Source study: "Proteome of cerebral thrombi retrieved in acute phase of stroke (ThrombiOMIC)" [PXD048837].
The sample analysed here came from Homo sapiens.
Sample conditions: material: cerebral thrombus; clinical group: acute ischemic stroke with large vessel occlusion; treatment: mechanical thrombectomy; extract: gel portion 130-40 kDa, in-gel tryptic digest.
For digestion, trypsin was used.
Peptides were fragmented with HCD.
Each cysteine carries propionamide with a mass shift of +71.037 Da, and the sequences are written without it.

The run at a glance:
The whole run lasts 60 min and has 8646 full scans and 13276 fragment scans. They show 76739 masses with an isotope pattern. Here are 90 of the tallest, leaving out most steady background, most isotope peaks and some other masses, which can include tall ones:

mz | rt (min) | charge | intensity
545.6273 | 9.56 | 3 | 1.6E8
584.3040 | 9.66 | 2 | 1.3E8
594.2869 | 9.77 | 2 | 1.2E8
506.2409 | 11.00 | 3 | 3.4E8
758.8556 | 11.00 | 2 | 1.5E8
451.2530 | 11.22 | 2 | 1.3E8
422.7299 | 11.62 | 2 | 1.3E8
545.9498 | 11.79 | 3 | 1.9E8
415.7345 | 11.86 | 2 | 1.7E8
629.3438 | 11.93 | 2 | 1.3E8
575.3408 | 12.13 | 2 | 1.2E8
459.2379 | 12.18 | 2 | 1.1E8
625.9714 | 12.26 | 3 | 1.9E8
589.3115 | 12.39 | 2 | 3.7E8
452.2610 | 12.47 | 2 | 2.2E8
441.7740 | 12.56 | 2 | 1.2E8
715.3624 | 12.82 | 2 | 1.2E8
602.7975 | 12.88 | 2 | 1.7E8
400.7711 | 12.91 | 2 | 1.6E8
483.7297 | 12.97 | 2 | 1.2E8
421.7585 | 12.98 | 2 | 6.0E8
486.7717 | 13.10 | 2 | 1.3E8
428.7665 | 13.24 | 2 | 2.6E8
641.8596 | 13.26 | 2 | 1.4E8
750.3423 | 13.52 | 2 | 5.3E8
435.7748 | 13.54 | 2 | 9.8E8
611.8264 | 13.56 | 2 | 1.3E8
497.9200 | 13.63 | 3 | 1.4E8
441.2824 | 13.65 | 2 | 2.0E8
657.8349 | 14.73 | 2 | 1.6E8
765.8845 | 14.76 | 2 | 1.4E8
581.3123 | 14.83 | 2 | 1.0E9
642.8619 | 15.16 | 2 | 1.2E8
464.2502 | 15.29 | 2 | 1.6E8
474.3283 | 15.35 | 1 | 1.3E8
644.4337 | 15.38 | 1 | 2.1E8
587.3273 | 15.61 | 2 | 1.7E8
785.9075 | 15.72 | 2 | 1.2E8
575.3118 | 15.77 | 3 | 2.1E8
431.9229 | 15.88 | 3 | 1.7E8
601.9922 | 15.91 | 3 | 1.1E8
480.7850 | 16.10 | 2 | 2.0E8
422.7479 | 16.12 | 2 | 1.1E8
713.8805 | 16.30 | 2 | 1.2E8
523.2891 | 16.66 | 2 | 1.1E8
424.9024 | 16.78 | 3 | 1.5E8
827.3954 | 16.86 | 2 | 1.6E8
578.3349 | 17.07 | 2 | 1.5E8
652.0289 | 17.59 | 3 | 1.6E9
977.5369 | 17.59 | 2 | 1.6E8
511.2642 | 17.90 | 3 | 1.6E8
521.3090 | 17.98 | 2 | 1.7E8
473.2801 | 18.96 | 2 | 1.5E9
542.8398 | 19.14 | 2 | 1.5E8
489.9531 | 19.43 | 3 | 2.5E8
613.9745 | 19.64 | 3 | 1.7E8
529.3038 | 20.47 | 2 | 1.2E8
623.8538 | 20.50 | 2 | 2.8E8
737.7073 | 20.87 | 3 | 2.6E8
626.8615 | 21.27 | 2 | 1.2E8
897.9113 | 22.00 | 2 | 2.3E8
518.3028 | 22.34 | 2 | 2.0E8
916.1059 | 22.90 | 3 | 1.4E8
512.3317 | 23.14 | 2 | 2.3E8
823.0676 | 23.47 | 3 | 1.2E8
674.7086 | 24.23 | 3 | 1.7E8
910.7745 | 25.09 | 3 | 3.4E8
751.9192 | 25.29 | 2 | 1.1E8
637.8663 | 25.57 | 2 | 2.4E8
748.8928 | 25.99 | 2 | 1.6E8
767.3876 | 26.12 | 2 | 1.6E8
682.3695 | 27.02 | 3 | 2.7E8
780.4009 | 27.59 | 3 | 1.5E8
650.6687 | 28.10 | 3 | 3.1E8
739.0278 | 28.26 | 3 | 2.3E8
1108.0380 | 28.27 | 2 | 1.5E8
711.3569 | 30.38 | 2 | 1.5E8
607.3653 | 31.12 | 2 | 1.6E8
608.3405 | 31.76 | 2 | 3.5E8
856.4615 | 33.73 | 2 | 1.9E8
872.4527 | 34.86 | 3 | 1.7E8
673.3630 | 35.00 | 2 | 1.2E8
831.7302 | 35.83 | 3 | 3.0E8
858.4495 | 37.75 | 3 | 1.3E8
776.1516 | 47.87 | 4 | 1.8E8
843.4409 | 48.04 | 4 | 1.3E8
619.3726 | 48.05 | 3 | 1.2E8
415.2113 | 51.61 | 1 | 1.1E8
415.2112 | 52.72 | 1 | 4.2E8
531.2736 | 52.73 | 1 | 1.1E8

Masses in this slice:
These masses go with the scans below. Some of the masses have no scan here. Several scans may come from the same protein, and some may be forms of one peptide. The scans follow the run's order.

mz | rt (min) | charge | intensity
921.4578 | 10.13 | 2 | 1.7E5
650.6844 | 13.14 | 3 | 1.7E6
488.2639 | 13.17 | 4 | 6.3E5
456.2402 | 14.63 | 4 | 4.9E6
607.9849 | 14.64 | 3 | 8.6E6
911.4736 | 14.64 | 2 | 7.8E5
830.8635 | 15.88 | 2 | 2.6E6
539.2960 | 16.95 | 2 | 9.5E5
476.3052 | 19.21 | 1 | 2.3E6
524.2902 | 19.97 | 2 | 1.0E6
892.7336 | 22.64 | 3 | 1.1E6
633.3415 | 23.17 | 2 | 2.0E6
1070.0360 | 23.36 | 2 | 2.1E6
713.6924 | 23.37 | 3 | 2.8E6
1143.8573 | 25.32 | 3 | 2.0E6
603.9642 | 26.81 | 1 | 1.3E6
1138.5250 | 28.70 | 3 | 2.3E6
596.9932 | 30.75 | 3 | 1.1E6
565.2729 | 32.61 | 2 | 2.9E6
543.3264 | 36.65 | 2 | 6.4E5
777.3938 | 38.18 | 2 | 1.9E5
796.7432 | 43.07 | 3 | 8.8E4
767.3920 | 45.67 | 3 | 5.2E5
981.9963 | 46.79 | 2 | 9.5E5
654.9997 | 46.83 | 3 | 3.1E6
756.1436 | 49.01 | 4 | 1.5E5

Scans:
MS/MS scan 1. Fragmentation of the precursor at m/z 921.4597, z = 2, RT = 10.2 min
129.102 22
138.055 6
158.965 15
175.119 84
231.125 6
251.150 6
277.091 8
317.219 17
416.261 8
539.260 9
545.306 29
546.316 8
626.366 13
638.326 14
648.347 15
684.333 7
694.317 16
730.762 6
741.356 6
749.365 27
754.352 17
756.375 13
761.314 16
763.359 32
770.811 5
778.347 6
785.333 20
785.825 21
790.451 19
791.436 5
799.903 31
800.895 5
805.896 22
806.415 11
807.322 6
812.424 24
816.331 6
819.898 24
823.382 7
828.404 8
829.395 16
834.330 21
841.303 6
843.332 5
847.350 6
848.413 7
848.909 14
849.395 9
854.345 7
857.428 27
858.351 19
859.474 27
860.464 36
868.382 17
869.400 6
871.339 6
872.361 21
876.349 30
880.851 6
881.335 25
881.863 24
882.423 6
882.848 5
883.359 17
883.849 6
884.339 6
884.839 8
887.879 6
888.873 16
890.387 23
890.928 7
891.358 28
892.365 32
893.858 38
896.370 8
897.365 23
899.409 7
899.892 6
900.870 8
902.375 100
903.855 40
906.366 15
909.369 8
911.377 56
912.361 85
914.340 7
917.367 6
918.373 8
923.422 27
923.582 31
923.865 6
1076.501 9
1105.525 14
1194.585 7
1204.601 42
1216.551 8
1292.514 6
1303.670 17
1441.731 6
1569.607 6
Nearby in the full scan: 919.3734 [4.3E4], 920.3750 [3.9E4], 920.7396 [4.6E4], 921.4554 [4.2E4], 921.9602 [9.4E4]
Likeliest peptide: KDGTHVVENVDATHIGK with a sodium ion in place of a proton (+21.982 Da) (unlocalised)
Assignment confidence: 0.90
From: Coagulation factor XIII A chain (F13A1, P00488)
Ions assigned: 129.102 = y1-H2O, 317.219 = y3, 539.260 = b5, 626.366 = y6, 638.326 = b6, 754.352 = b14-H2O²⁺, 763.359 = y7, 799.903 = y15²⁺, 819.898 = b15²⁺, 848.413 = b16²⁺, 848.909 = y16-NH3²⁺, 857.428 = y16²⁺, 1105.525 = y10, 1204.601 = y11, 1216.551 = b11, 1303.670 = y12

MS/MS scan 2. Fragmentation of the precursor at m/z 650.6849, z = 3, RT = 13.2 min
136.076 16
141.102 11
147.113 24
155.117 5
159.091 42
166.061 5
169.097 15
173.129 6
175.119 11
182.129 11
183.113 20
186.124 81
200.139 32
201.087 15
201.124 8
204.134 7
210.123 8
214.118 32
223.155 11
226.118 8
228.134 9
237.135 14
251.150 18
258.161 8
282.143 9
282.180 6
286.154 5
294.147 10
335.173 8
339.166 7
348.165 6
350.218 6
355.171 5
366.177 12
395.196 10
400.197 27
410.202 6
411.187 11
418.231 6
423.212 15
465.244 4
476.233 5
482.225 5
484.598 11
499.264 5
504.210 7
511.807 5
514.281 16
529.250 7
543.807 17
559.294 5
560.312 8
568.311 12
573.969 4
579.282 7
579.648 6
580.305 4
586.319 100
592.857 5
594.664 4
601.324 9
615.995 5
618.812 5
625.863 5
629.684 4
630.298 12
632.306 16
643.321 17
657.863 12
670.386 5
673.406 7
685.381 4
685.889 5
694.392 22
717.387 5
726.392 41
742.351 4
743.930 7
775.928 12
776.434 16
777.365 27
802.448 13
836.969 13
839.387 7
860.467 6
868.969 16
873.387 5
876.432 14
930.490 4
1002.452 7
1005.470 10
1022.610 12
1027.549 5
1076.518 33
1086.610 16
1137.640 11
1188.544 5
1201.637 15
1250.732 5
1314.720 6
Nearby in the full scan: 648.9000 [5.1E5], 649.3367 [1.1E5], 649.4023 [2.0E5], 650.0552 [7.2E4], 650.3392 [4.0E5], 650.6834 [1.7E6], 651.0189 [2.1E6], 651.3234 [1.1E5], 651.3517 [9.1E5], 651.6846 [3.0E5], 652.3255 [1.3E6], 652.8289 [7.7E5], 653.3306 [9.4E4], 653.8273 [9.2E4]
Likeliest peptide: NVWVHLDGPGVTRPM[Oxidation]KK
Assignment confidence: 0.99
From: Coagulation factor XIII A chain (F13A1, P00488)
Ions assigned: 147.113 = y1, 159.091 = imm. W, 186.124 = a2, 214.118 = b2, 350.218 = int. VHL, 366.177 = int. HLD, 400.197 = b3, 423.212 = int. WVH, 465.244 = int. VHLD, 499.264 = b4, 511.807 = y10-CH4SO²⁺, 543.807 = y10²⁺, 579.648 = y15³⁺, 601.324 = y11²⁺, 625.863 = y12-CH4SO²⁺, 657.863 = y12²⁺, 694.392 = y13-CH4SO²⁺, 717.387 = y13-H2O²⁺, 726.392 = y13²⁺, 743.930 = y14-CH4SO²⁺, 775.928 = y14²⁺, 776.434 = y14²⁺ 13C, 836.969 = y15-CH4SO²⁺, 868.969 = y15²⁺, 1022.610 = y10-CH4SO, 1086.610 = y10, 1137.640 = y11-CH4SO, 1201.637 = y11, 1314.720 = y12

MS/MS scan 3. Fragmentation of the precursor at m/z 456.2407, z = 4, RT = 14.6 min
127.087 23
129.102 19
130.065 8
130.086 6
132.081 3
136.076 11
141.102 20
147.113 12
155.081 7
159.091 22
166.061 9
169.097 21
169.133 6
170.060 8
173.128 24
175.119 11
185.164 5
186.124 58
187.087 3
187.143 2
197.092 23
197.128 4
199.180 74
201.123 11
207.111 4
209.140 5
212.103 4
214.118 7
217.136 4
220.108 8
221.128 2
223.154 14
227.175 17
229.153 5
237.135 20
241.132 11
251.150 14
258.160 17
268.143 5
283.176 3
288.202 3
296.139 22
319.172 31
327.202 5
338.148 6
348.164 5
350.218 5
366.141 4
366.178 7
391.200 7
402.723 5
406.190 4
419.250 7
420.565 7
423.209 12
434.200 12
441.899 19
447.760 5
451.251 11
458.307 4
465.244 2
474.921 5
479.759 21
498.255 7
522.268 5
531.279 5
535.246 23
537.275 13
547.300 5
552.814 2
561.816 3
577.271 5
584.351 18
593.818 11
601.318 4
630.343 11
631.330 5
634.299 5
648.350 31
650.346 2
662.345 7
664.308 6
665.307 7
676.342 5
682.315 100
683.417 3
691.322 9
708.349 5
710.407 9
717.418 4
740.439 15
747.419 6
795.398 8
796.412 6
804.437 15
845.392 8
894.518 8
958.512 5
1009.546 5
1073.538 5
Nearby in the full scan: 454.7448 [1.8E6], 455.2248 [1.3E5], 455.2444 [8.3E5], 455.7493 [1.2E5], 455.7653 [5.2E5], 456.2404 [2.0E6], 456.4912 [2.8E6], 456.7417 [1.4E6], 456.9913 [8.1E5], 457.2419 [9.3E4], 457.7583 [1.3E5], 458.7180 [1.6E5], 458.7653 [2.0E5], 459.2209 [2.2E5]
Compared with scan 2, this peptide measures about 128.10 Da lighter. Recurring here: that scan's b2 and y1. Shifted by that mass, divided by the ion's charge: that scan's y10 to 958.512 (y9 here), y10²⁺ to 479.759 (y9²⁺ here), y11 to 1073.538 (y10 here), y11²⁺ to 537.275 (y10²⁺ here), y12²⁺ to 593.818 (y11²⁺ here).
Likeliest peptide: NVWVHLDGPGVTRPM[Oxidation]K
Assignment confidence: 0.99
From: Coagulation factor XIII A chain (F13A1, P00488)
Ions assigned: 129.102 = y1-H2O, 130.086 = y1-NH3, 147.113 = y1, 159.091 = imm. W, 186.124 = a2, 197.092 = b2-NH3, 212.103 = int. GPG, 214.118 = b2, 327.202 = y3-CH4SO, 350.218 = int. VHL, 366.178 = int. HLD, 391.200 = y3, 402.723 = y7²⁺, 419.250 = y8-CH4SO²⁺, 441.899 = y12³⁺, 447.760 = y9-CH4SO²⁺, 451.251 = y8²⁺, 465.244 = int. VHLD, 474.921 = y13³⁺, 479.759 = y9²⁺, 537.275 = y10²⁺, 547.300 = y4, 561.816 = y11-CH4SO²⁺, 584.351 = y5-CH4SO, 593.818 = y11²⁺, 630.343 = y5-H2O, 648.350 = y5, 662.345 = y12²⁺, 683.417 = y6-CH4SO, 740.439 = y7-CH4SO, 747.419 = y6, 796.412 = y14-NH3²⁺, 804.437 = y7, 894.518 = y9-CH4SO, 958.512 = y9, 1009.546 = y10-CH4SO, 1073.538 = y10

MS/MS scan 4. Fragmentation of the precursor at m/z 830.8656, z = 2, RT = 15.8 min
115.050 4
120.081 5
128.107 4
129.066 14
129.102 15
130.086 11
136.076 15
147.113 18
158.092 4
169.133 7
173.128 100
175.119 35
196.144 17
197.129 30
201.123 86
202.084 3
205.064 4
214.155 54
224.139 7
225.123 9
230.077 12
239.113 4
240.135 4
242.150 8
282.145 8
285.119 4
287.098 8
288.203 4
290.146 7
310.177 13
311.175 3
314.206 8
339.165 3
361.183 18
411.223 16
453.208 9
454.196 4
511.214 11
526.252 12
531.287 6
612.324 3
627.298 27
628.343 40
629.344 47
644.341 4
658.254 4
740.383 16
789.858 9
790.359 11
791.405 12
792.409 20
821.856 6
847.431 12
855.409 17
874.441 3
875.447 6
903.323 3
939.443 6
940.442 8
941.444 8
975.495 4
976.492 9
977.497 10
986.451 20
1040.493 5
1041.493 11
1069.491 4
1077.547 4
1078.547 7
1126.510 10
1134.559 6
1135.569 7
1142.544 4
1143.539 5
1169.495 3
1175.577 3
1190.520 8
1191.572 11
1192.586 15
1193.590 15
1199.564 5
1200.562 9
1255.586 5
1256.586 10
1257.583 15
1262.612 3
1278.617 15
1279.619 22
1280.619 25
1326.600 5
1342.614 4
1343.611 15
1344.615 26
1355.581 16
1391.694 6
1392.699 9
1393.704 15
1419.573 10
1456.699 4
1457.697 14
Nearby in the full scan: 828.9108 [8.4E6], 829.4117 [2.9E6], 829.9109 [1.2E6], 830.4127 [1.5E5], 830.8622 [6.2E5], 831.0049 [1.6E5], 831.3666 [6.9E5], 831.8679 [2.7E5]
Likeliest peptide: QIGGDGM[Oxidation]MDITDTYK
Assignment confidence: 0.99
From: Coagulation factor XIII A chain (F13A1, P00488)
Ions assigned: 129.102 = y1-H2O, 130.086 = y1-NH3, 136.076 = imm. Y, 147.113 = y1, 214.155 = a2, 224.139 = b2-H2O, 225.123 = b2-NH3, 230.077 = int. GGD, 242.150 = b2, 282.145 = b3-NH3, 287.098 = int. GGDG, 310.177 = y2, 339.165 = b4-NH3, 411.223 = y3, 453.208 = b5-H2O, 454.196 = b5-NH3, 511.214 = b6-NH3, 526.252 = y4, 627.298 = y5, 658.254 = b7-NH3, 740.383 = y6, 821.856 = prec-H2O²⁺, 855.409 = y7, 986.451 = y8, 1069.491 = y9-CH4SO, 1126.510 = y10-CH4SO, 1355.581 = y13-CH4SO, 1419.573 = y13

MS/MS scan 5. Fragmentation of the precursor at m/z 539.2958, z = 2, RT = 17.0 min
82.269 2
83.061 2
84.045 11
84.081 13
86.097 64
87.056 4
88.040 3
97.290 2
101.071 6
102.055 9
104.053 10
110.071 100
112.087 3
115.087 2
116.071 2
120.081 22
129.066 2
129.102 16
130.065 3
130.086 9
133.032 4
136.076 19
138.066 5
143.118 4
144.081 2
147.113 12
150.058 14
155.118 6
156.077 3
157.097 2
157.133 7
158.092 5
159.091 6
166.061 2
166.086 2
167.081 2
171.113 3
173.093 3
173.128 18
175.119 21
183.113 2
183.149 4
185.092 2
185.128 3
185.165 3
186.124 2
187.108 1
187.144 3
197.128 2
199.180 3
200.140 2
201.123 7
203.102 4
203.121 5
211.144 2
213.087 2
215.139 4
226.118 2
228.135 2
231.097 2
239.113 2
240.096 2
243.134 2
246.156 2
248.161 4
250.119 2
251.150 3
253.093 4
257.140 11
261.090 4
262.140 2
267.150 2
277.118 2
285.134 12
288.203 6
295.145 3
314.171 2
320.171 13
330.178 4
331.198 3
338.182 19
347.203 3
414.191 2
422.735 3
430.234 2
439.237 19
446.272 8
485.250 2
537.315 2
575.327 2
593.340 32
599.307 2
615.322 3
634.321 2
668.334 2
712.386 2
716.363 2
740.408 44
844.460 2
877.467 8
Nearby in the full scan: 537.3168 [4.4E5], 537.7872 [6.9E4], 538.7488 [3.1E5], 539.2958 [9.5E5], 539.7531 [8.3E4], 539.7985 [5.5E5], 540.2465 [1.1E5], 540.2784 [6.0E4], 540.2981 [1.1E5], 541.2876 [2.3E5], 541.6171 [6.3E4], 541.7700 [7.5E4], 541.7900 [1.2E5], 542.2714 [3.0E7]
Likeliest peptide: SLHFFVTAR
Assignment confidence: 0.99
From: Coagulation factor XIII A chain (F13A1, P00488)
Ions assigned: 86.097 = imm. L/I, 110.071 = imm. H, 112.087 = imm. R-NH3, 120.081 = imm. F, 158.092 = y1-NH3, 173.093 = int. TA, 173.128 = a2, 175.119 = y1, 183.113 = b2-H2O, 201.123 = b2, 246.156 = y2, 251.150 = int. LH, 257.140 = int. HF-CO, 267.150 = int. FF-CO, 285.134 = int. HF, 295.145 = int. FF, 320.171 = b3-H2O, 330.178 = y3-NH3, 338.182 = b3, 347.203 = y3, 430.234 = y7-H2O²⁺, 439.237 = y7²⁺, 446.272 = y4, 485.250 = b4, 575.327 = y5-H2O, 593.340 = y5, 740.408 = y6, 877.467 = y7

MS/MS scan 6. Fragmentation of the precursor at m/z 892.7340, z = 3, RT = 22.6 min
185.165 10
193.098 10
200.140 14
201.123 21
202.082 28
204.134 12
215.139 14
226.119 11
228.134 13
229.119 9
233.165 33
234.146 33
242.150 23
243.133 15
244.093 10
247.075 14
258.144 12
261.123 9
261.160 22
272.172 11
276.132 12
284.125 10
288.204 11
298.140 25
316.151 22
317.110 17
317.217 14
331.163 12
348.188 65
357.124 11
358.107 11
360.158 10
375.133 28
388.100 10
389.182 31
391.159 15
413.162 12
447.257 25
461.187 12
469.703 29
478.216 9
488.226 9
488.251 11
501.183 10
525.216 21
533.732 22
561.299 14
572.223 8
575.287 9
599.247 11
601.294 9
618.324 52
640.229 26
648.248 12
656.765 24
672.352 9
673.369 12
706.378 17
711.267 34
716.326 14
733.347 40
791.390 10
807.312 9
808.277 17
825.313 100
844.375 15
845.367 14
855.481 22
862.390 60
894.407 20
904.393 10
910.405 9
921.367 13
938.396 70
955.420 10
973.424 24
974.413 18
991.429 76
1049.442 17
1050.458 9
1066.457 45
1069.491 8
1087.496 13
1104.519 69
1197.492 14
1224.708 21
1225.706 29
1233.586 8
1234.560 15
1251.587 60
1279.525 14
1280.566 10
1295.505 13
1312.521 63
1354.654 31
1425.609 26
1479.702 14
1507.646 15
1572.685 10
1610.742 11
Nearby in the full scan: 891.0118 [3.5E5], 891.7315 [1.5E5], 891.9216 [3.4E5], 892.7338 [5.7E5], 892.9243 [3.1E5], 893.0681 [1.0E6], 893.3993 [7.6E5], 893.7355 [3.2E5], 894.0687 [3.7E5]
Likeliest peptide: SAHDNDANLQMDIFLEEDGNVNSK
Assignment confidence: 0.99
From: Coagulation factor XIII A chain (F13A1, P00488)
Ions assigned: 200.140 = int. NL-CO, 201.123 = int. DI-CO, 202.082 = int. NS, 215.139 = int. LE-CO, 228.134 = int. NL, 229.119 = int. DI, 233.165 = int. IF-CO, 234.146 = y2, 242.150 = int. LQ, 243.133 = int. LE, 247.075 = int. MD, 261.160 = int. IF, 331.163 = y3-NH3, 348.188 = y3, 360.158 = int. MDI, 375.133 = int. QMD, 413.162 = b8²⁺, 447.257 = y4, 461.187 = b9-NH3²⁺, 469.703 = b9²⁺, 525.216 = b10-NH3²⁺, 533.732 = b10²⁺, 561.299 = y5, 599.247 = b11²⁺, 601.294 = y6-NH3, 618.324 = y6, 640.229 = b6, 648.248 = b12-NH3²⁺, 656.765 = b12²⁺, 711.267 = b7, 716.326 = y7-NH3, 733.347 = y7, 825.313 = b8, 844.375 = y8-H2O, 845.367 = y8-NH3, 862.390 = y8, 910.405 = a9, 921.367 = b9-NH3, 938.396 = b9, 973.424 = y9-H2O, 974.413 = y9-NH3, 991.429 = y9, 1066.457 = b10, 1087.496 = y10-NH3, 1104.519 = y10, 1197.492 = b11, 1233.586 = y11-H2O, 1234.560 = y11-NH3, 1251.587 = y11, 1295.505 = b12-NH3, 1312.521 = b12, 1425.609 = b13, 1479.702 = y13, 1572.685 = b14, 1610.742 = y14

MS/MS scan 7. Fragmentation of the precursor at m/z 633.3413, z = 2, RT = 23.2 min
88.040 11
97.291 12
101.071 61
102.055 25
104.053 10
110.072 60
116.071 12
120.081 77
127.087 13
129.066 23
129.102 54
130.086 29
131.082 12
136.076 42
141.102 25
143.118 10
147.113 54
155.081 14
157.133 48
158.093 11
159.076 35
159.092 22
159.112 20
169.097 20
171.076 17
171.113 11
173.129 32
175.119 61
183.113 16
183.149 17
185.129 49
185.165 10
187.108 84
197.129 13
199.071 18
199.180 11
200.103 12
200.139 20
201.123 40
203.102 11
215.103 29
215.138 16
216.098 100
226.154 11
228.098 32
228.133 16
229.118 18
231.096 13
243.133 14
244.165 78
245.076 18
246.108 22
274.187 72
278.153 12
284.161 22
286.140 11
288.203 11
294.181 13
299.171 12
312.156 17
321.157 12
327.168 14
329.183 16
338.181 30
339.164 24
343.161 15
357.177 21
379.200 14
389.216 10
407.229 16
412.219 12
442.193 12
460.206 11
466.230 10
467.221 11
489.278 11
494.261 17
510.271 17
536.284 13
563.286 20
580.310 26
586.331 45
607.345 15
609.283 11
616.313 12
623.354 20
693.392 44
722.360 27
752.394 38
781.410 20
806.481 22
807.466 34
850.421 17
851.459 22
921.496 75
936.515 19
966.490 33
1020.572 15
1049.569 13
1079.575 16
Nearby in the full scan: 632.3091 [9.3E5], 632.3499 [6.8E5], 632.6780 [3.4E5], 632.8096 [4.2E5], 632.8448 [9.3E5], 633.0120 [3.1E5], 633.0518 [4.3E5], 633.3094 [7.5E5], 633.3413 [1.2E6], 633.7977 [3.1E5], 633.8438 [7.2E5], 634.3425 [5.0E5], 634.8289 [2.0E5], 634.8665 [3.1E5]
Likeliest peptide: TGSVDILLEYR
Assignment confidence: 0.99
From: Coagulation factor XIII A chain (F13A1, P00488)
Ions assigned: 88.040 = imm. D, 102.055 = imm. E, 131.082 = a2, 136.076 = imm. Y, 158.093 = y1-NH3, 159.076 = b2, 175.119 = y1, 228.098 = b3-H2O, 246.108 = b3, 321.157 = y2-NH3, 327.168 = b4-H2O, 338.181 = y2, 442.193 = b5-H2O, 460.206 = b5, 467.221 = y3, 563.286 = y4-NH3, 580.310 = y4, 693.392 = y5, 806.481 = y6, 921.496 = y7, 1020.572 = y8

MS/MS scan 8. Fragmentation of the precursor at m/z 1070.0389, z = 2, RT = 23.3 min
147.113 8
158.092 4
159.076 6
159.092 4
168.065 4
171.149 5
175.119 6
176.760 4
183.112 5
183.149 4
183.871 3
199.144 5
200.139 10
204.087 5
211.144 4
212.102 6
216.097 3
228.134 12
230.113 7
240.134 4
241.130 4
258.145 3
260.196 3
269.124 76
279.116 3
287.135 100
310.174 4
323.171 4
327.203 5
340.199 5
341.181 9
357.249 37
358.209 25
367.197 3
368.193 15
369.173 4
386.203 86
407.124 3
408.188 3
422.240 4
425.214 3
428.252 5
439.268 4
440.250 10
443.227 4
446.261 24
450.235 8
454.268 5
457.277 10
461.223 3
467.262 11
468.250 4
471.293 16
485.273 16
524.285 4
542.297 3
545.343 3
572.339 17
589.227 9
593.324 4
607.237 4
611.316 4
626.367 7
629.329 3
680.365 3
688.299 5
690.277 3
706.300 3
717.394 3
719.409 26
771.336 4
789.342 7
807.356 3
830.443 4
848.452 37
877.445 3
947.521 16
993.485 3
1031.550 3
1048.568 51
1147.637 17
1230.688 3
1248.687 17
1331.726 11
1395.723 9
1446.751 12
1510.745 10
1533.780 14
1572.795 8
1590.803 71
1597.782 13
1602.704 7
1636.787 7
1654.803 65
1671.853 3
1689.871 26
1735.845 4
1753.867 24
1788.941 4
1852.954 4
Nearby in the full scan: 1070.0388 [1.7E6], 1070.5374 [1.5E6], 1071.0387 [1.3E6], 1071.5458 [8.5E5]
Likeliest peptide: GTQVVGSDM[Oxidation]TVTVEFTNPLK
Assignment confidence: 0.99
From: Coagulation factor XIII A chain (F13A1, P00488)
Ions assigned: 147.113 = y1, 159.076 = b2, 171.149 = int. VV-CO, 183.149 = int. PL-CO, 199.144 = int. VV, 200.139 = int. QV-CO, 211.144 = int. PL, 212.102 = int. NP, 216.097 = int. TN, 228.134 = int. QV, 230.113 = int. TQ, 260.196 = y2, 269.124 = b3-H2O, 287.135 = b3, 327.203 = int. QVV, 357.249 = y3, 358.209 = a4, 368.193 = b4-H2O, 386.203 = b4, 407.124 = int. GSDM[Oxidation], 428.252 = int. TQVV, 454.268 = y4-NH3, 457.277 = a5, 467.262 = b5-H2O, 468.250 = b5-NH3, 471.293 = y4, 485.273 = b5, 524.285 = b6-H2O, 542.297 = b6, 572.339 = y5, 611.316 = b7-H2O, 629.329 = b7, 719.409 = y6, 830.443 = y7-H2O, 848.452 = y7, 877.445 = y16²⁺, 947.521 = y8, 1031.550 = y9-NH3, 1048.568 = y9, 1147.637 = y10, 1248.687 = y11, 1331.726 = y12-CH4SO, 1395.723 = y12, 1446.751 = y13-CH4SO, 1510.745 = y13, 1533.780 = y14-CH4SO, 1590.803 = y15-CH4SO, 1597.782 = y14, 1636.787 = y15-H2O, 1654.803 = y15, 1689.871 = y16-CH4SO, 1735.845 = y16-H2O, 1753.867 = y16, 1788.941 = y17-CH4SO, 1852.954 = y17

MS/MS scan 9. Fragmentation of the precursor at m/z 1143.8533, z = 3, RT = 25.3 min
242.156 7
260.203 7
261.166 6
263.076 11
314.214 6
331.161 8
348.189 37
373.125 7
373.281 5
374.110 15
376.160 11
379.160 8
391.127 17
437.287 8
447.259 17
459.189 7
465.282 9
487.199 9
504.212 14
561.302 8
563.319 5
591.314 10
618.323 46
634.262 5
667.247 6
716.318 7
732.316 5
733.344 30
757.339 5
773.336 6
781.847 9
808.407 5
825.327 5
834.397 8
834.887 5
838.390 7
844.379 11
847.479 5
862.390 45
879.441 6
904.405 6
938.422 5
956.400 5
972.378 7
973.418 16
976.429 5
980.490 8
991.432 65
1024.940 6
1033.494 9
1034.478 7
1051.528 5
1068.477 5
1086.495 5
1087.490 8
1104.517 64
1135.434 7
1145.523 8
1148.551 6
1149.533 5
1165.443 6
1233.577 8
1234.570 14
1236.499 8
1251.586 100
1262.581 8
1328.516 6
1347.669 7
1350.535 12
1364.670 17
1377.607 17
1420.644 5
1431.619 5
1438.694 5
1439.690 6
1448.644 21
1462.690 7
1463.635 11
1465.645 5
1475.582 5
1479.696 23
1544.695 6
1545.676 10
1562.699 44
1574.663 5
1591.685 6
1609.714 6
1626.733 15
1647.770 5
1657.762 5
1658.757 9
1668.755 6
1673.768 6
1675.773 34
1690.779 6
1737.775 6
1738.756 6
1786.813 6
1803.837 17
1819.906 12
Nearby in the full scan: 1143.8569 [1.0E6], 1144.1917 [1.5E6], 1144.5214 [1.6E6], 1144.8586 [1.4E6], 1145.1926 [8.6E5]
Against scan 6, the neutral mass is about 753.36 Da heavier. Recurring here: scan 6's y5, y6, y7, y8, y9, y10, y11 and y13.
Likeliest peptide: IVTNYFSAHDNDANLQM[Oxidation]DIFLEEDGNVNSK
Assignment confidence: 0.99
From: Coagulation factor XIII A chain (F13A1, P00488)
Ions assigned: 331.161 = y3-NH3, 348.189 = y3, 379.160 = int. TNY, 391.127 = int. QM[Oxidation]D, 447.259 = y4, 504.212 = int. LQM[Oxidation]D, 561.302 = y5, 563.319 = a5, 591.314 = b5, 618.323 = y6, 716.318 = y7-NH3, 733.344 = y7, 773.336 = b14-NH3²⁺, 781.847 = b14²⁺, 838.390 = b15²⁺, 844.379 = y8-H2O, 862.390 = y8, 973.418 = y9-H2O, 991.432 = y9, 1024.940 = b18-NH3²⁺, 1087.490 = y10-NH3, 1104.517 = y10, 1233.577 = y11-H2O, 1234.570 = y11-NH3, 1251.586 = y11, 1262.581 = b11, 1364.670 = y12, 1377.607 = b12, 1420.644 = a13, 1431.619 = b13-NH3, 1448.644 = b13, 1479.696 = y13, 1545.676 = b14-NH3, 1562.699 = b14, 1609.714 = y14-NH3, 1626.733 = y14, 1647.770 = a15, 1657.762 = b15-H2O, 1658.757 = b15-H2O 13C, 1675.773 = b15, 1737.775 = y15-NH3, 1786.813 = b16-NH3, 1803.837 = b16

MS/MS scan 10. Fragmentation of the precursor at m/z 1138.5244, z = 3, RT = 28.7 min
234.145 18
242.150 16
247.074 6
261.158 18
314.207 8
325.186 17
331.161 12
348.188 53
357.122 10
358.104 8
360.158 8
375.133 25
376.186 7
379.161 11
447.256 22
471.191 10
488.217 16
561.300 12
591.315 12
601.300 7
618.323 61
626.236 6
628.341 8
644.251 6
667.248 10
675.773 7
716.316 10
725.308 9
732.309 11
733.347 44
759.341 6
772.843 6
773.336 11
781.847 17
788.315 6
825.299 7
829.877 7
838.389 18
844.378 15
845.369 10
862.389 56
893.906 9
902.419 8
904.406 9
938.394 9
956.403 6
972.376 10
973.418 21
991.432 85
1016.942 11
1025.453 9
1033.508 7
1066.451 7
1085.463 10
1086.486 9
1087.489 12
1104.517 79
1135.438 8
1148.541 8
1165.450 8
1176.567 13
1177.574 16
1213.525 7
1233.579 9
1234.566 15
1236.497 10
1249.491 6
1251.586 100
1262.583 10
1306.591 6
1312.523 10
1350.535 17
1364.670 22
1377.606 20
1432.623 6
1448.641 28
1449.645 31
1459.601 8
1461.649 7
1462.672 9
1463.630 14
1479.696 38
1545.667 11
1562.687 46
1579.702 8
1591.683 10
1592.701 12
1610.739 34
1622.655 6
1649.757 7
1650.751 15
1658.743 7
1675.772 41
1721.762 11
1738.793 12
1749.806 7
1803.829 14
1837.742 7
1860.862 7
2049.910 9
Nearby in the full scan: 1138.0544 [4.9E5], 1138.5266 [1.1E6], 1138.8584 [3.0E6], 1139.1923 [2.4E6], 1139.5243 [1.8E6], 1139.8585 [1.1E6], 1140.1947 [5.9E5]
Relative to scan 9, the neutral mass is about 15.99 Da lighter. The peaks in common include scan 9's y6, y7, y8, y9, y10, y11, y12 and y13. Moved by the same mass: scan 9's y14 to 1610.739.
Likeliest peptide: IVTNYFSAHDNDANLQMDIFLEEDGNVNSK
Assignment confidence: 0.99
From: Coagulation factor XIII A chain (F13A1, P00488)
Ions assigned: 234.145 = y2, 242.150 = int. LQ, 247.074 = int. MD, 261.158 = int. IF, 314.207 = b3, 331.161 = y3-NH3, 348.188 = y3, 360.158 = int. MDI, 375.133 = int. QMD, 376.186 = int. DIF, 379.161 = int. TNY, 447.256 = y4, 488.217 = int. LQMD, 561.300 = y5, 591.315 = b5, 601.300 = y6-NH3, 618.323 = y6, 716.316 = y7-NH3, 733.347 = y7, 772.843 = b14-H2O²⁺, 773.336 = b14-NH3²⁺, 781.847 = b14²⁺, 829.877 = b15-NH3²⁺, 838.389 = b15²⁺, 844.378 = y8-H2O, 845.369 = y8-NH3, 862.389 = y8, 893.906 = b16-NH3²⁺, 902.419 = b16²⁺, 973.418 = y9-H2O, 991.432 = y9, 1016.942 = b18-NH3²⁺, 1025.453 = b18²⁺, 1033.508 = b9, 1087.489 = y10-NH3, 1104.517 = y10, 1148.541 = b10, 1233.579 = y11-H2O, 1234.566 = y11-NH3, 1251.586 = y11, 1262.583 = b11, 1364.670 = y12, 1377.606 = b12, 1448.641 = b13, 1449.645 = b13 13C, 1462.672 = y13-NH3, 1479.696 = y13, 1545.667 = b14-NH3, 1562.687 = b14, 1610.739 = y14, 1650.751 = y29²⁺, 1658.743 = b15-NH3, 1675.772 = b15, 1721.762 = y15-NH3, 1738.793 = y15, 1803.829 = b16, 2049.910 = b18

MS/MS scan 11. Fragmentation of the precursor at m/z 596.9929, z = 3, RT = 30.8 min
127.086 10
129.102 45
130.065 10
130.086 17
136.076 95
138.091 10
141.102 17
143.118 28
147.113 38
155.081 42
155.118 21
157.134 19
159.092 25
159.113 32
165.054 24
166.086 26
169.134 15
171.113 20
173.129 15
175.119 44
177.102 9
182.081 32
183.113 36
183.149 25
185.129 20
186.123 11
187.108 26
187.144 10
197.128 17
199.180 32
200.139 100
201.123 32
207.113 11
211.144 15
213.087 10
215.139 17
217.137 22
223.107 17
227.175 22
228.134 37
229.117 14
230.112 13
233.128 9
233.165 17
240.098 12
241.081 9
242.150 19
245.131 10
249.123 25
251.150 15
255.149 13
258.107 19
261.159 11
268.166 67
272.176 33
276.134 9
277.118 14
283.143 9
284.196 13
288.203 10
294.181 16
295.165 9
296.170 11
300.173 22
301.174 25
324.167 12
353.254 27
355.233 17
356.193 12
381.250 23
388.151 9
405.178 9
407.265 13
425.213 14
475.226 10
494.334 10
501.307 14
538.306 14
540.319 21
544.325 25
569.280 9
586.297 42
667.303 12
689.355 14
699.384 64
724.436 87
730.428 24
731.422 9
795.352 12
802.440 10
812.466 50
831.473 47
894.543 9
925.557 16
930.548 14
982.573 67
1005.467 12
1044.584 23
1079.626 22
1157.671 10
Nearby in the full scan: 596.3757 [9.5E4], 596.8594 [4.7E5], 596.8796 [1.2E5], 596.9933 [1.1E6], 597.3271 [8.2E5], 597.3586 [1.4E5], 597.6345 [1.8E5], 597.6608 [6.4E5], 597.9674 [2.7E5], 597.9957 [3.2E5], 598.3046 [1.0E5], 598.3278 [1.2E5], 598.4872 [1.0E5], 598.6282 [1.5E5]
Likeliest peptide: NLQEFLNVTSVHLFK
Assignment confidence: 0.99
From: Coagulation factor XIII A chain (F13A1, P00488)
Ions assigned: 129.102 = y1-H2O, 130.086 = y1-NH3, 147.113 = y1, 200.139 = a2, 228.134 = b2, 294.181 = y2, 356.193 = b3, 407.265 = y3, 544.325 = y4, 730.428 = y6, 831.473 = y7, 930.548 = y8, 1044.584 = y9, 1157.671 = y10

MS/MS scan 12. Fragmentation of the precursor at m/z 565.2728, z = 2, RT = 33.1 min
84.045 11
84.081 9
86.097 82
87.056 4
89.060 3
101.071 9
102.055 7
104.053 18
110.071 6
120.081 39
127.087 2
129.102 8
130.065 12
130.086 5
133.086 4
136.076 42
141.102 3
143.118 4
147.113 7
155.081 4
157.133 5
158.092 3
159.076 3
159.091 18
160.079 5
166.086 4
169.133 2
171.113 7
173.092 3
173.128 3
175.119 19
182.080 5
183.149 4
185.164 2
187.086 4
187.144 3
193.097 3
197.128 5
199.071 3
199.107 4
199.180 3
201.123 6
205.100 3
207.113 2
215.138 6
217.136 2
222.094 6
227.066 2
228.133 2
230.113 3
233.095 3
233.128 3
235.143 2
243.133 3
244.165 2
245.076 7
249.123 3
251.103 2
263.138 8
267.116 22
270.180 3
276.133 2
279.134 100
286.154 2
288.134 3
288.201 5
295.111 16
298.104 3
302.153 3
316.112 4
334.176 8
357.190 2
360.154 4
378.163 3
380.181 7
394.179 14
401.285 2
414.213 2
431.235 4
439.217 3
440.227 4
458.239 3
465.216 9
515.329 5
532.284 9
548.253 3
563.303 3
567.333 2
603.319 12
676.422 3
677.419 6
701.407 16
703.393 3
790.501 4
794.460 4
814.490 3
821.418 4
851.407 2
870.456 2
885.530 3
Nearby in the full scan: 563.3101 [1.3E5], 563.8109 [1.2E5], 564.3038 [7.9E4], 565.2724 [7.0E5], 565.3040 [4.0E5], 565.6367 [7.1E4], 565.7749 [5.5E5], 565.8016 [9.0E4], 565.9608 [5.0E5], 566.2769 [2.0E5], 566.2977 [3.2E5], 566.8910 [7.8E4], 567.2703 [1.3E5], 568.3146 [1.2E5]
Likeliest peptide: MYVAVWTPY
Assignment confidence: 0.98
From: Coagulation factor XIII A chain (F13A1, P00488)
Ions assigned: 104.053 = imm. M, 136.076 = imm. Y, 159.091 = imm. W, 182.080 = y1, 267.116 = a2, 270.180 = int. VAV, 279.134 = y2, 295.111 = b2, 334.176 = int. YVA, 357.190 = int. AVW, 380.181 = y3, 394.179 = b3, 458.239 = int. AVWT, 465.216 = b4, 548.253 = y4-H2O, 851.407 = b7

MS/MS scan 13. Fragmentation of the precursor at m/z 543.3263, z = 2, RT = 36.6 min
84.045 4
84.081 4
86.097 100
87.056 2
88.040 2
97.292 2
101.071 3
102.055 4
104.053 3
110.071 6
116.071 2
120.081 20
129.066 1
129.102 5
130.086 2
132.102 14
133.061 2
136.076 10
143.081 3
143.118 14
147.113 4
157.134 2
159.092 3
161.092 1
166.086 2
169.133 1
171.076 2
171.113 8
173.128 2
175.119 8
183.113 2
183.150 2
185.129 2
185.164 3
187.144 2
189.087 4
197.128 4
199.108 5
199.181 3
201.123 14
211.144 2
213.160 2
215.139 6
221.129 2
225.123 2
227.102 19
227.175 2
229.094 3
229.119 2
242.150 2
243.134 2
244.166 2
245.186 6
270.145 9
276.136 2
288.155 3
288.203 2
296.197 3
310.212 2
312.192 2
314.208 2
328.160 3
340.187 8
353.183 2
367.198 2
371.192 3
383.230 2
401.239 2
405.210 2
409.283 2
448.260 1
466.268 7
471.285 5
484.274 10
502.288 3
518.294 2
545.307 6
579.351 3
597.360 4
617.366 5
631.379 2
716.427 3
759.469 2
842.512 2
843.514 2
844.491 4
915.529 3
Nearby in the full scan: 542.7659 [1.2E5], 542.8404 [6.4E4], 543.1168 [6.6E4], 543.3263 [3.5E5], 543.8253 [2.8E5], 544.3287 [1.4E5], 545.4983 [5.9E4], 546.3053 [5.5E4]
Likeliest peptide: STVLTIPEII
Assignment confidence: 0.99
From: Coagulation factor XIII A chain (F13A1, P00488)
Ions assigned: 84.045 = imm. E-H2O, 86.097 = imm. L/I, 102.055 = imm. E, 132.102 = y1, 161.092 = a2, 171.076 = b2-H2O, 189.087 = b2, 227.175 = y2-H2O, 245.186 = y2, 270.145 = b3-H2O, 288.155 = b3, 296.197 = int. TVL-H2O, 312.192 = int. TIP, 314.208 = int. TVL, 340.187 = int. IPE, 383.230 = b4-H2O, 401.239 = b4, 471.285 = y4, 484.274 = b5-H2O, 502.288 = b5, 597.360 = b6-H2O

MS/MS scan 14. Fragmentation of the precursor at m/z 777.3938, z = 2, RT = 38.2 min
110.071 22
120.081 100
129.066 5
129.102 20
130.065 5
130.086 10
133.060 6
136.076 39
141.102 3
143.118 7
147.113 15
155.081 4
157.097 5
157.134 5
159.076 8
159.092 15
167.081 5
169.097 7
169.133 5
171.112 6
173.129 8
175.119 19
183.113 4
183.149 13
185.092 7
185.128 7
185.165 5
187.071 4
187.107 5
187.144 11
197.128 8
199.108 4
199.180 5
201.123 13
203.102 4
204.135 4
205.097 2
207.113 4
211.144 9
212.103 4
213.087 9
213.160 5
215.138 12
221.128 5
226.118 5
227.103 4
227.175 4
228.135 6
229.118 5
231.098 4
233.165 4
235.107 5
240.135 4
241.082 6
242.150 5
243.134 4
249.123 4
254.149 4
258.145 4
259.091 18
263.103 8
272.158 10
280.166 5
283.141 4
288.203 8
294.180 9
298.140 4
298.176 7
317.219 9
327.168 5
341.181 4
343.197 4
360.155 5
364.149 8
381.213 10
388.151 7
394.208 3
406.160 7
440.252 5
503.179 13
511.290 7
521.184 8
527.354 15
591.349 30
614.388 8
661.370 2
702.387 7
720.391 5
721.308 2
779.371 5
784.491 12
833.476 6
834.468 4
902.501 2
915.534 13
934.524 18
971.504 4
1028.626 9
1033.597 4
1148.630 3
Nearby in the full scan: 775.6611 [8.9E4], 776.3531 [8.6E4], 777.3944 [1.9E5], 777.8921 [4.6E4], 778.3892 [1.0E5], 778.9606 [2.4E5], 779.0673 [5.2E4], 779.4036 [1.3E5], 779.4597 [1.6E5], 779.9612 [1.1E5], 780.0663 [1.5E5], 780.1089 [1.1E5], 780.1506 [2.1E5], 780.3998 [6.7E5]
Likeliest peptide: [Formyl]-ETFDVTLEPLSFK
Assignment confidence: 0.50
Other candidates: ET[Formyl]FDVTLEPLSFK (confidence 0.35)
Positional isomers that this scan does not fully resolve.
From: Coagulation factor XIII A chain (F13A1, P00488)
Ions assigned for the first candidate: 120.081 = imm. F, 129.102 = y1-H2O, 130.086 = y1-NH3, 147.113 = y1, 231.098 = a2, 241.082 = b2-H2O, 259.091 = b2, 280.166 = int. PLS-H2O, 294.180 = y2, 298.176 = int. PLS, 364.149 = int. TFD, 381.213 = y3, 388.151 = b3-H2O, 406.160 = b3, 503.179 = b4-H2O, 521.184 = b4, 591.349 = y5, 702.387 = y6-H2O, 720.391 = y6, 721.308 = b6, 833.476 = y7, 934.524 = y8, 1033.597 = y9

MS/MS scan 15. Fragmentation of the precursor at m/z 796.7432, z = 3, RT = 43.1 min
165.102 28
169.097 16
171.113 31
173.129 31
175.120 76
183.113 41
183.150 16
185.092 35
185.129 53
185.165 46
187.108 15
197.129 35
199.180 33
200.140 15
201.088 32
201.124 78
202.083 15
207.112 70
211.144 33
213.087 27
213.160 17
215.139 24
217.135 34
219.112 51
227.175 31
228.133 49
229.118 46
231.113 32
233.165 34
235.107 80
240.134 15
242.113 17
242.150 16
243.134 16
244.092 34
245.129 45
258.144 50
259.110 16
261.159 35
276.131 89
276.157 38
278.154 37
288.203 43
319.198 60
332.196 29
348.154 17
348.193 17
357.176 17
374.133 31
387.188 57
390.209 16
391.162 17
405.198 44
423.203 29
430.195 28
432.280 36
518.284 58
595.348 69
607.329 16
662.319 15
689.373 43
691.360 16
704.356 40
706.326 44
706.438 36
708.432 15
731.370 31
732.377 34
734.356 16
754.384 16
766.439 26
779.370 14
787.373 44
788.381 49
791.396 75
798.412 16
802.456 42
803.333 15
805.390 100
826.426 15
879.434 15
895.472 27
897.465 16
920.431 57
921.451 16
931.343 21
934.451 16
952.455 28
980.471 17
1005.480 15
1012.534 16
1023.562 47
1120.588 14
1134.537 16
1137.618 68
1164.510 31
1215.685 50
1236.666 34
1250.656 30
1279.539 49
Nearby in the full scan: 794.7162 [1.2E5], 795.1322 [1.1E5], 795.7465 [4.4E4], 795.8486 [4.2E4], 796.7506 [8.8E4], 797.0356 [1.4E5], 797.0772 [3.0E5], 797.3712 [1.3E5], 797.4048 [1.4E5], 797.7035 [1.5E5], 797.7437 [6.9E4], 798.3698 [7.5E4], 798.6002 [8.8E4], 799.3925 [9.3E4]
Likeliest peptide: QFDAPFVFAEVNSDLIYITAK
Assignment confidence: 0.99
From: Coagulation factor XIII A chain (F13A1, P00488)
Ions assigned: 200.140 = y2-H2O, 201.124 = y2-NH3, 259.110 = b2-NH3, 276.131 = b2, 319.198 = y3, 348.154 = int. FAE, 374.133 = b3-NH3, 391.162 = b3, 430.195 = int. EVNS, 432.280 = y4, 595.348 = y5, 706.326 = b6, 708.432 = y6, 787.373 = b7-H2O, 805.390 = b7, 934.451 = b8-H2O, 952.455 = b8, 1005.480 = b9-H2O, 1023.562 = y9, 1120.588 = y10-NH3, 1134.537 = b10-H2O, 1137.618 = y10, 1236.666 = y11

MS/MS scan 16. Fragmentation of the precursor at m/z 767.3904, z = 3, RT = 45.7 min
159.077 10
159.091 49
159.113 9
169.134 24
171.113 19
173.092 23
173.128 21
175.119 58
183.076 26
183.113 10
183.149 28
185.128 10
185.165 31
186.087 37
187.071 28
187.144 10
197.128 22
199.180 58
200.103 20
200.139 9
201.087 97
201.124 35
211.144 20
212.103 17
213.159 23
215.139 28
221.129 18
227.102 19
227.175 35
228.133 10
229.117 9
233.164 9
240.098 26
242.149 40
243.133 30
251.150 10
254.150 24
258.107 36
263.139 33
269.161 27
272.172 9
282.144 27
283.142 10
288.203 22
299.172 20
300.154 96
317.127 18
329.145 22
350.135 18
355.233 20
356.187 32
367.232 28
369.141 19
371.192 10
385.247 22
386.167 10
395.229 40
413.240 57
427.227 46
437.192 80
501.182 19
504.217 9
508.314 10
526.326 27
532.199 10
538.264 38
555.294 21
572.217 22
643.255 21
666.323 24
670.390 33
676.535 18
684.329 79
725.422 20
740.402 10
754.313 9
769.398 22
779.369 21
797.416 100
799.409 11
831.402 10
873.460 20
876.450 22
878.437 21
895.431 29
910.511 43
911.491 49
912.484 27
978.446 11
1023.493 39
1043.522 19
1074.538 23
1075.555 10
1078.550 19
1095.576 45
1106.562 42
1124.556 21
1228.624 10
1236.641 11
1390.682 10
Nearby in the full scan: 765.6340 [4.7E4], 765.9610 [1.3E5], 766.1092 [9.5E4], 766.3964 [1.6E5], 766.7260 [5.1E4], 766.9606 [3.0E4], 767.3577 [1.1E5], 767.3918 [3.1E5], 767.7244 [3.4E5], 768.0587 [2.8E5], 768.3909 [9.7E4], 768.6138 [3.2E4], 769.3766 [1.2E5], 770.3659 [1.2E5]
Likeliest peptide: EAVLIQAGEYMGQLLEQASLH
Assignment confidence: 0.99
From: Coagulation factor XIII A chain (F13A1, P00488)
Ions assigned: 173.092 = a2, 183.076 = b2-H2O, 201.087 = b2, 240.098 = int. AGE-H2O, 251.150 = y2-H2O, 258.107 = int. AGE, 269.161 = y2, 282.144 = b3-H2O, 299.172 = int. GQL, 300.154 = b3, 317.127 = int. MGQ, 329.145 = int. EQA, 350.135 = int. GEY, 355.233 = int. LIQ, 356.187 = y3, 371.192 = int. LEQ, 385.247 = a4, 386.167 = int. QAGE, 395.229 = b4-H2O, 413.240 = b4, 427.227 = y4, 508.314 = b5-H2O, 526.326 = b5, 538.264 = y5-NH3, 555.294 = y5, 666.323 = y6-H2O, 684.329 = y6, 725.422 = b7, 779.369 = y14-H2O²⁺, 797.416 = y7, 910.511 = y8, 911.491 = b9, 1074.538 = b10, 1078.550 = y10-NH3, 1095.576 = y10, 1390.682 = b13

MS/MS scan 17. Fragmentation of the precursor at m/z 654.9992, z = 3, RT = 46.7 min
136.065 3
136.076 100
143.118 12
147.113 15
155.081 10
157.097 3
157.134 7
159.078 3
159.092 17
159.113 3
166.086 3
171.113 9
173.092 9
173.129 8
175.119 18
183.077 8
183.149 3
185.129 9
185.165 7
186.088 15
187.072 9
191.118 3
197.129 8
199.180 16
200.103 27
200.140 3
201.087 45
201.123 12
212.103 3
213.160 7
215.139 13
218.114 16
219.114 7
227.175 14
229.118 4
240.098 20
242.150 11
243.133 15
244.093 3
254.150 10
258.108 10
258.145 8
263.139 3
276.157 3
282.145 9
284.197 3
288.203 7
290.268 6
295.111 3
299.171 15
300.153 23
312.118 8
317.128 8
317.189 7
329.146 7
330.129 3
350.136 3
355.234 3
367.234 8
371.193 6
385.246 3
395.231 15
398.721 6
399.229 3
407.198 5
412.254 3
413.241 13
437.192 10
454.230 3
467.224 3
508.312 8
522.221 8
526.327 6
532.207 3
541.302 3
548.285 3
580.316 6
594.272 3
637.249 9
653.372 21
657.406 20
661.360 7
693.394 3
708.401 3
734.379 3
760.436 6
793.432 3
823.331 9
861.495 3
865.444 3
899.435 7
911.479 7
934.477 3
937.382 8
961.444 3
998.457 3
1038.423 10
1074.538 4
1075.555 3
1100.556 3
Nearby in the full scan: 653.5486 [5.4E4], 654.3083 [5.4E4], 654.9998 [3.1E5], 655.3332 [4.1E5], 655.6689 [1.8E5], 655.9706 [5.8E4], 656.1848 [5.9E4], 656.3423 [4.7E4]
Relative to scan 16, the neutral mass is about 337.17 Da lighter. Shared peaks include that scan's b2, b3, b4, b5, b9 and b10. Moved by the same mass: that scan's y5 to 218.114 (y2 here).
Likeliest peptide: EAVLIQAGEYMGQLLEQA
Assignment confidence: 0.90
From: Coagulation factor XIII A chain (F13A1, P00488)
Ions assigned: 136.076 = imm. Y, 173.092 = a2, 183.077 = b2-H2O, 200.103 = y2-H2O, 201.087 = b2, 218.114 = y2, 240.098 = int. AGE-H2O, 258.108 = int. AGE, 282.145 = b3-H2O, 284.197 = int. AVL, 299.171 = int. GQL, 300.153 = b3, 317.128 = int. MGQ, 329.146 = y3-H2O, 330.129 = y3-NH3, 350.136 = int. GEY, 355.234 = int. LIQ, 371.193 = int. LEQ, 385.246 = a4, 395.231 = b4-H2O, 412.254 = int. GQLL, 413.241 = b4, 508.312 = b5-H2O, 526.327 = b5, 708.401 = b7-NH3, 911.479 = b9, 1074.538 = b10

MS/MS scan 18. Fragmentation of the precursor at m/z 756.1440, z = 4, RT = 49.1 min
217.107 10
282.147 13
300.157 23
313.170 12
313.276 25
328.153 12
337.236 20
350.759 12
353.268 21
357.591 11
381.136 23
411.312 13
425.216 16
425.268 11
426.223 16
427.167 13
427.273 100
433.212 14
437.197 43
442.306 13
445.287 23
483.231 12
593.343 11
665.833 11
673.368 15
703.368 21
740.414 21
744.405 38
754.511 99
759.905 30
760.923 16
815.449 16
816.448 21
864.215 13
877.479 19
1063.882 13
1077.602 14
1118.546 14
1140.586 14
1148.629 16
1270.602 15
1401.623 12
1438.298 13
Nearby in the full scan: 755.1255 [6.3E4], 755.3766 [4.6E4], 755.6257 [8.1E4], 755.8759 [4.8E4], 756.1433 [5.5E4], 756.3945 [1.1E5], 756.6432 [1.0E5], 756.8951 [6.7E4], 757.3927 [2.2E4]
Against scan 16, this peptide measures about 721.40 Da heavier. The peaks in common include that scan's b3. Shifted by that mass: that scan's y3 to 1077.602 (y9 here), y4 to 1148.629 (y10 here).
Likeliest peptide: EAVLIQAGEYMGQLLEQASLHFFVTAR
Assignment confidence: 0.90
From: Coagulation factor XIII A chain (F13A1, P00488)
Ions assigned: 282.147 = b3-H2O, 300.157 = b3, 593.343 = y5, 703.368 = y12²⁺, 740.414 = y6, 759.905 = y13²⁺, 816.448 = y14²⁺, 877.479 = y7, 1077.602 = y9, 1148.629 = y10

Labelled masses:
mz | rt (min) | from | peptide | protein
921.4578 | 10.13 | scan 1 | KDGTHVVENVDATHIGK + a sodium ion in place of a proton (+21.982 Da) (site open) | F13A1
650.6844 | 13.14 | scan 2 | NVWVHLDGPGVTRPM[Oxidation]KK | F13A1
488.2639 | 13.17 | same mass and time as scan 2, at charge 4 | NVWVHLDGPGVTRPM[Oxidation]KK | F13A1
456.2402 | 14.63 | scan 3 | NVWVHLDGPGVTRPM[Oxidation]K | F13A1
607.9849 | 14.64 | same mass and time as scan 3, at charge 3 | NVWVHLDGPGVTRPM[Oxidation]K | F13A1
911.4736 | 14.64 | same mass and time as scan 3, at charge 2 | NVWVHLDGPGVTRPM[Oxidation]K | F13A1
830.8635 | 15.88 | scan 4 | QIGGDGM[Oxidation]MDITDTYK | F13A1
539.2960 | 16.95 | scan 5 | SLHFFVTAR | F13A1
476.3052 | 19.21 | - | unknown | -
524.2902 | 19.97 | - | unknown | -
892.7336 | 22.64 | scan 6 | SAHDNDANLQMDIFLEEDGNVNSK | F13A1
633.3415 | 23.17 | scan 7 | TGSVDILLEYR | F13A1
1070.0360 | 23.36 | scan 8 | GTQVVGSDM[Oxidation]TVTVEFTNPLK | F13A1
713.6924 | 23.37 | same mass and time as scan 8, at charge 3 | GTQVVGSDM[Oxidation]TVTVEFTNPLK | F13A1
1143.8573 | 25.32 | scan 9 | IVTNYFSAHDNDANLQM[Oxidation]DIFLEEDGNVNSK | F13A1
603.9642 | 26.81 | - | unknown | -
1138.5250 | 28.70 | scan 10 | IVTNYFSAHDNDANLQMDIFLEEDGNVNSK | F13A1
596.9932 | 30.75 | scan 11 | NLQEFLNVTSVHLFK | F13A1
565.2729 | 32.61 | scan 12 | MYVAVWTPY | F13A1
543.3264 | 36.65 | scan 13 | STVLTIPEII | F13A1
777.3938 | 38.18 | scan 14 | [Formyl]-ETFDVTLEPLSFK (site uncertain) | F13A1
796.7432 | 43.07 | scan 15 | QFDAPFVFAEVNSDLIYITAK | F13A1
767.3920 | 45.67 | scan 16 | EAVLIQAGEYMGQLLEQASLH | F13A1
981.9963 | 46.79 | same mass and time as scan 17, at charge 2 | EAVLIQAGEYMGQLLEQA | F13A1
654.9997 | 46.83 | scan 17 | EAVLIQAGEYMGQLLEQA | F13A1
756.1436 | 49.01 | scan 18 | EAVLIQAGEYMGQLLEQASLHFFVTAR | F13A1

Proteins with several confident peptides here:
- Scans 1, 2, 3, 4, 5, 6, 7, 8, 9, 10, 11, 12, 13, 14, 15, 16, 17 and 18: 17 peptides of Coagulation factor XIII A chain (F13A1, P00488). These scans cover residues 41-55, 160-168, 294-304, 335-364, 426-463, 469-483, 572-584, 586-612, 625-634, 639-658 and 663-679 of its 732 residues.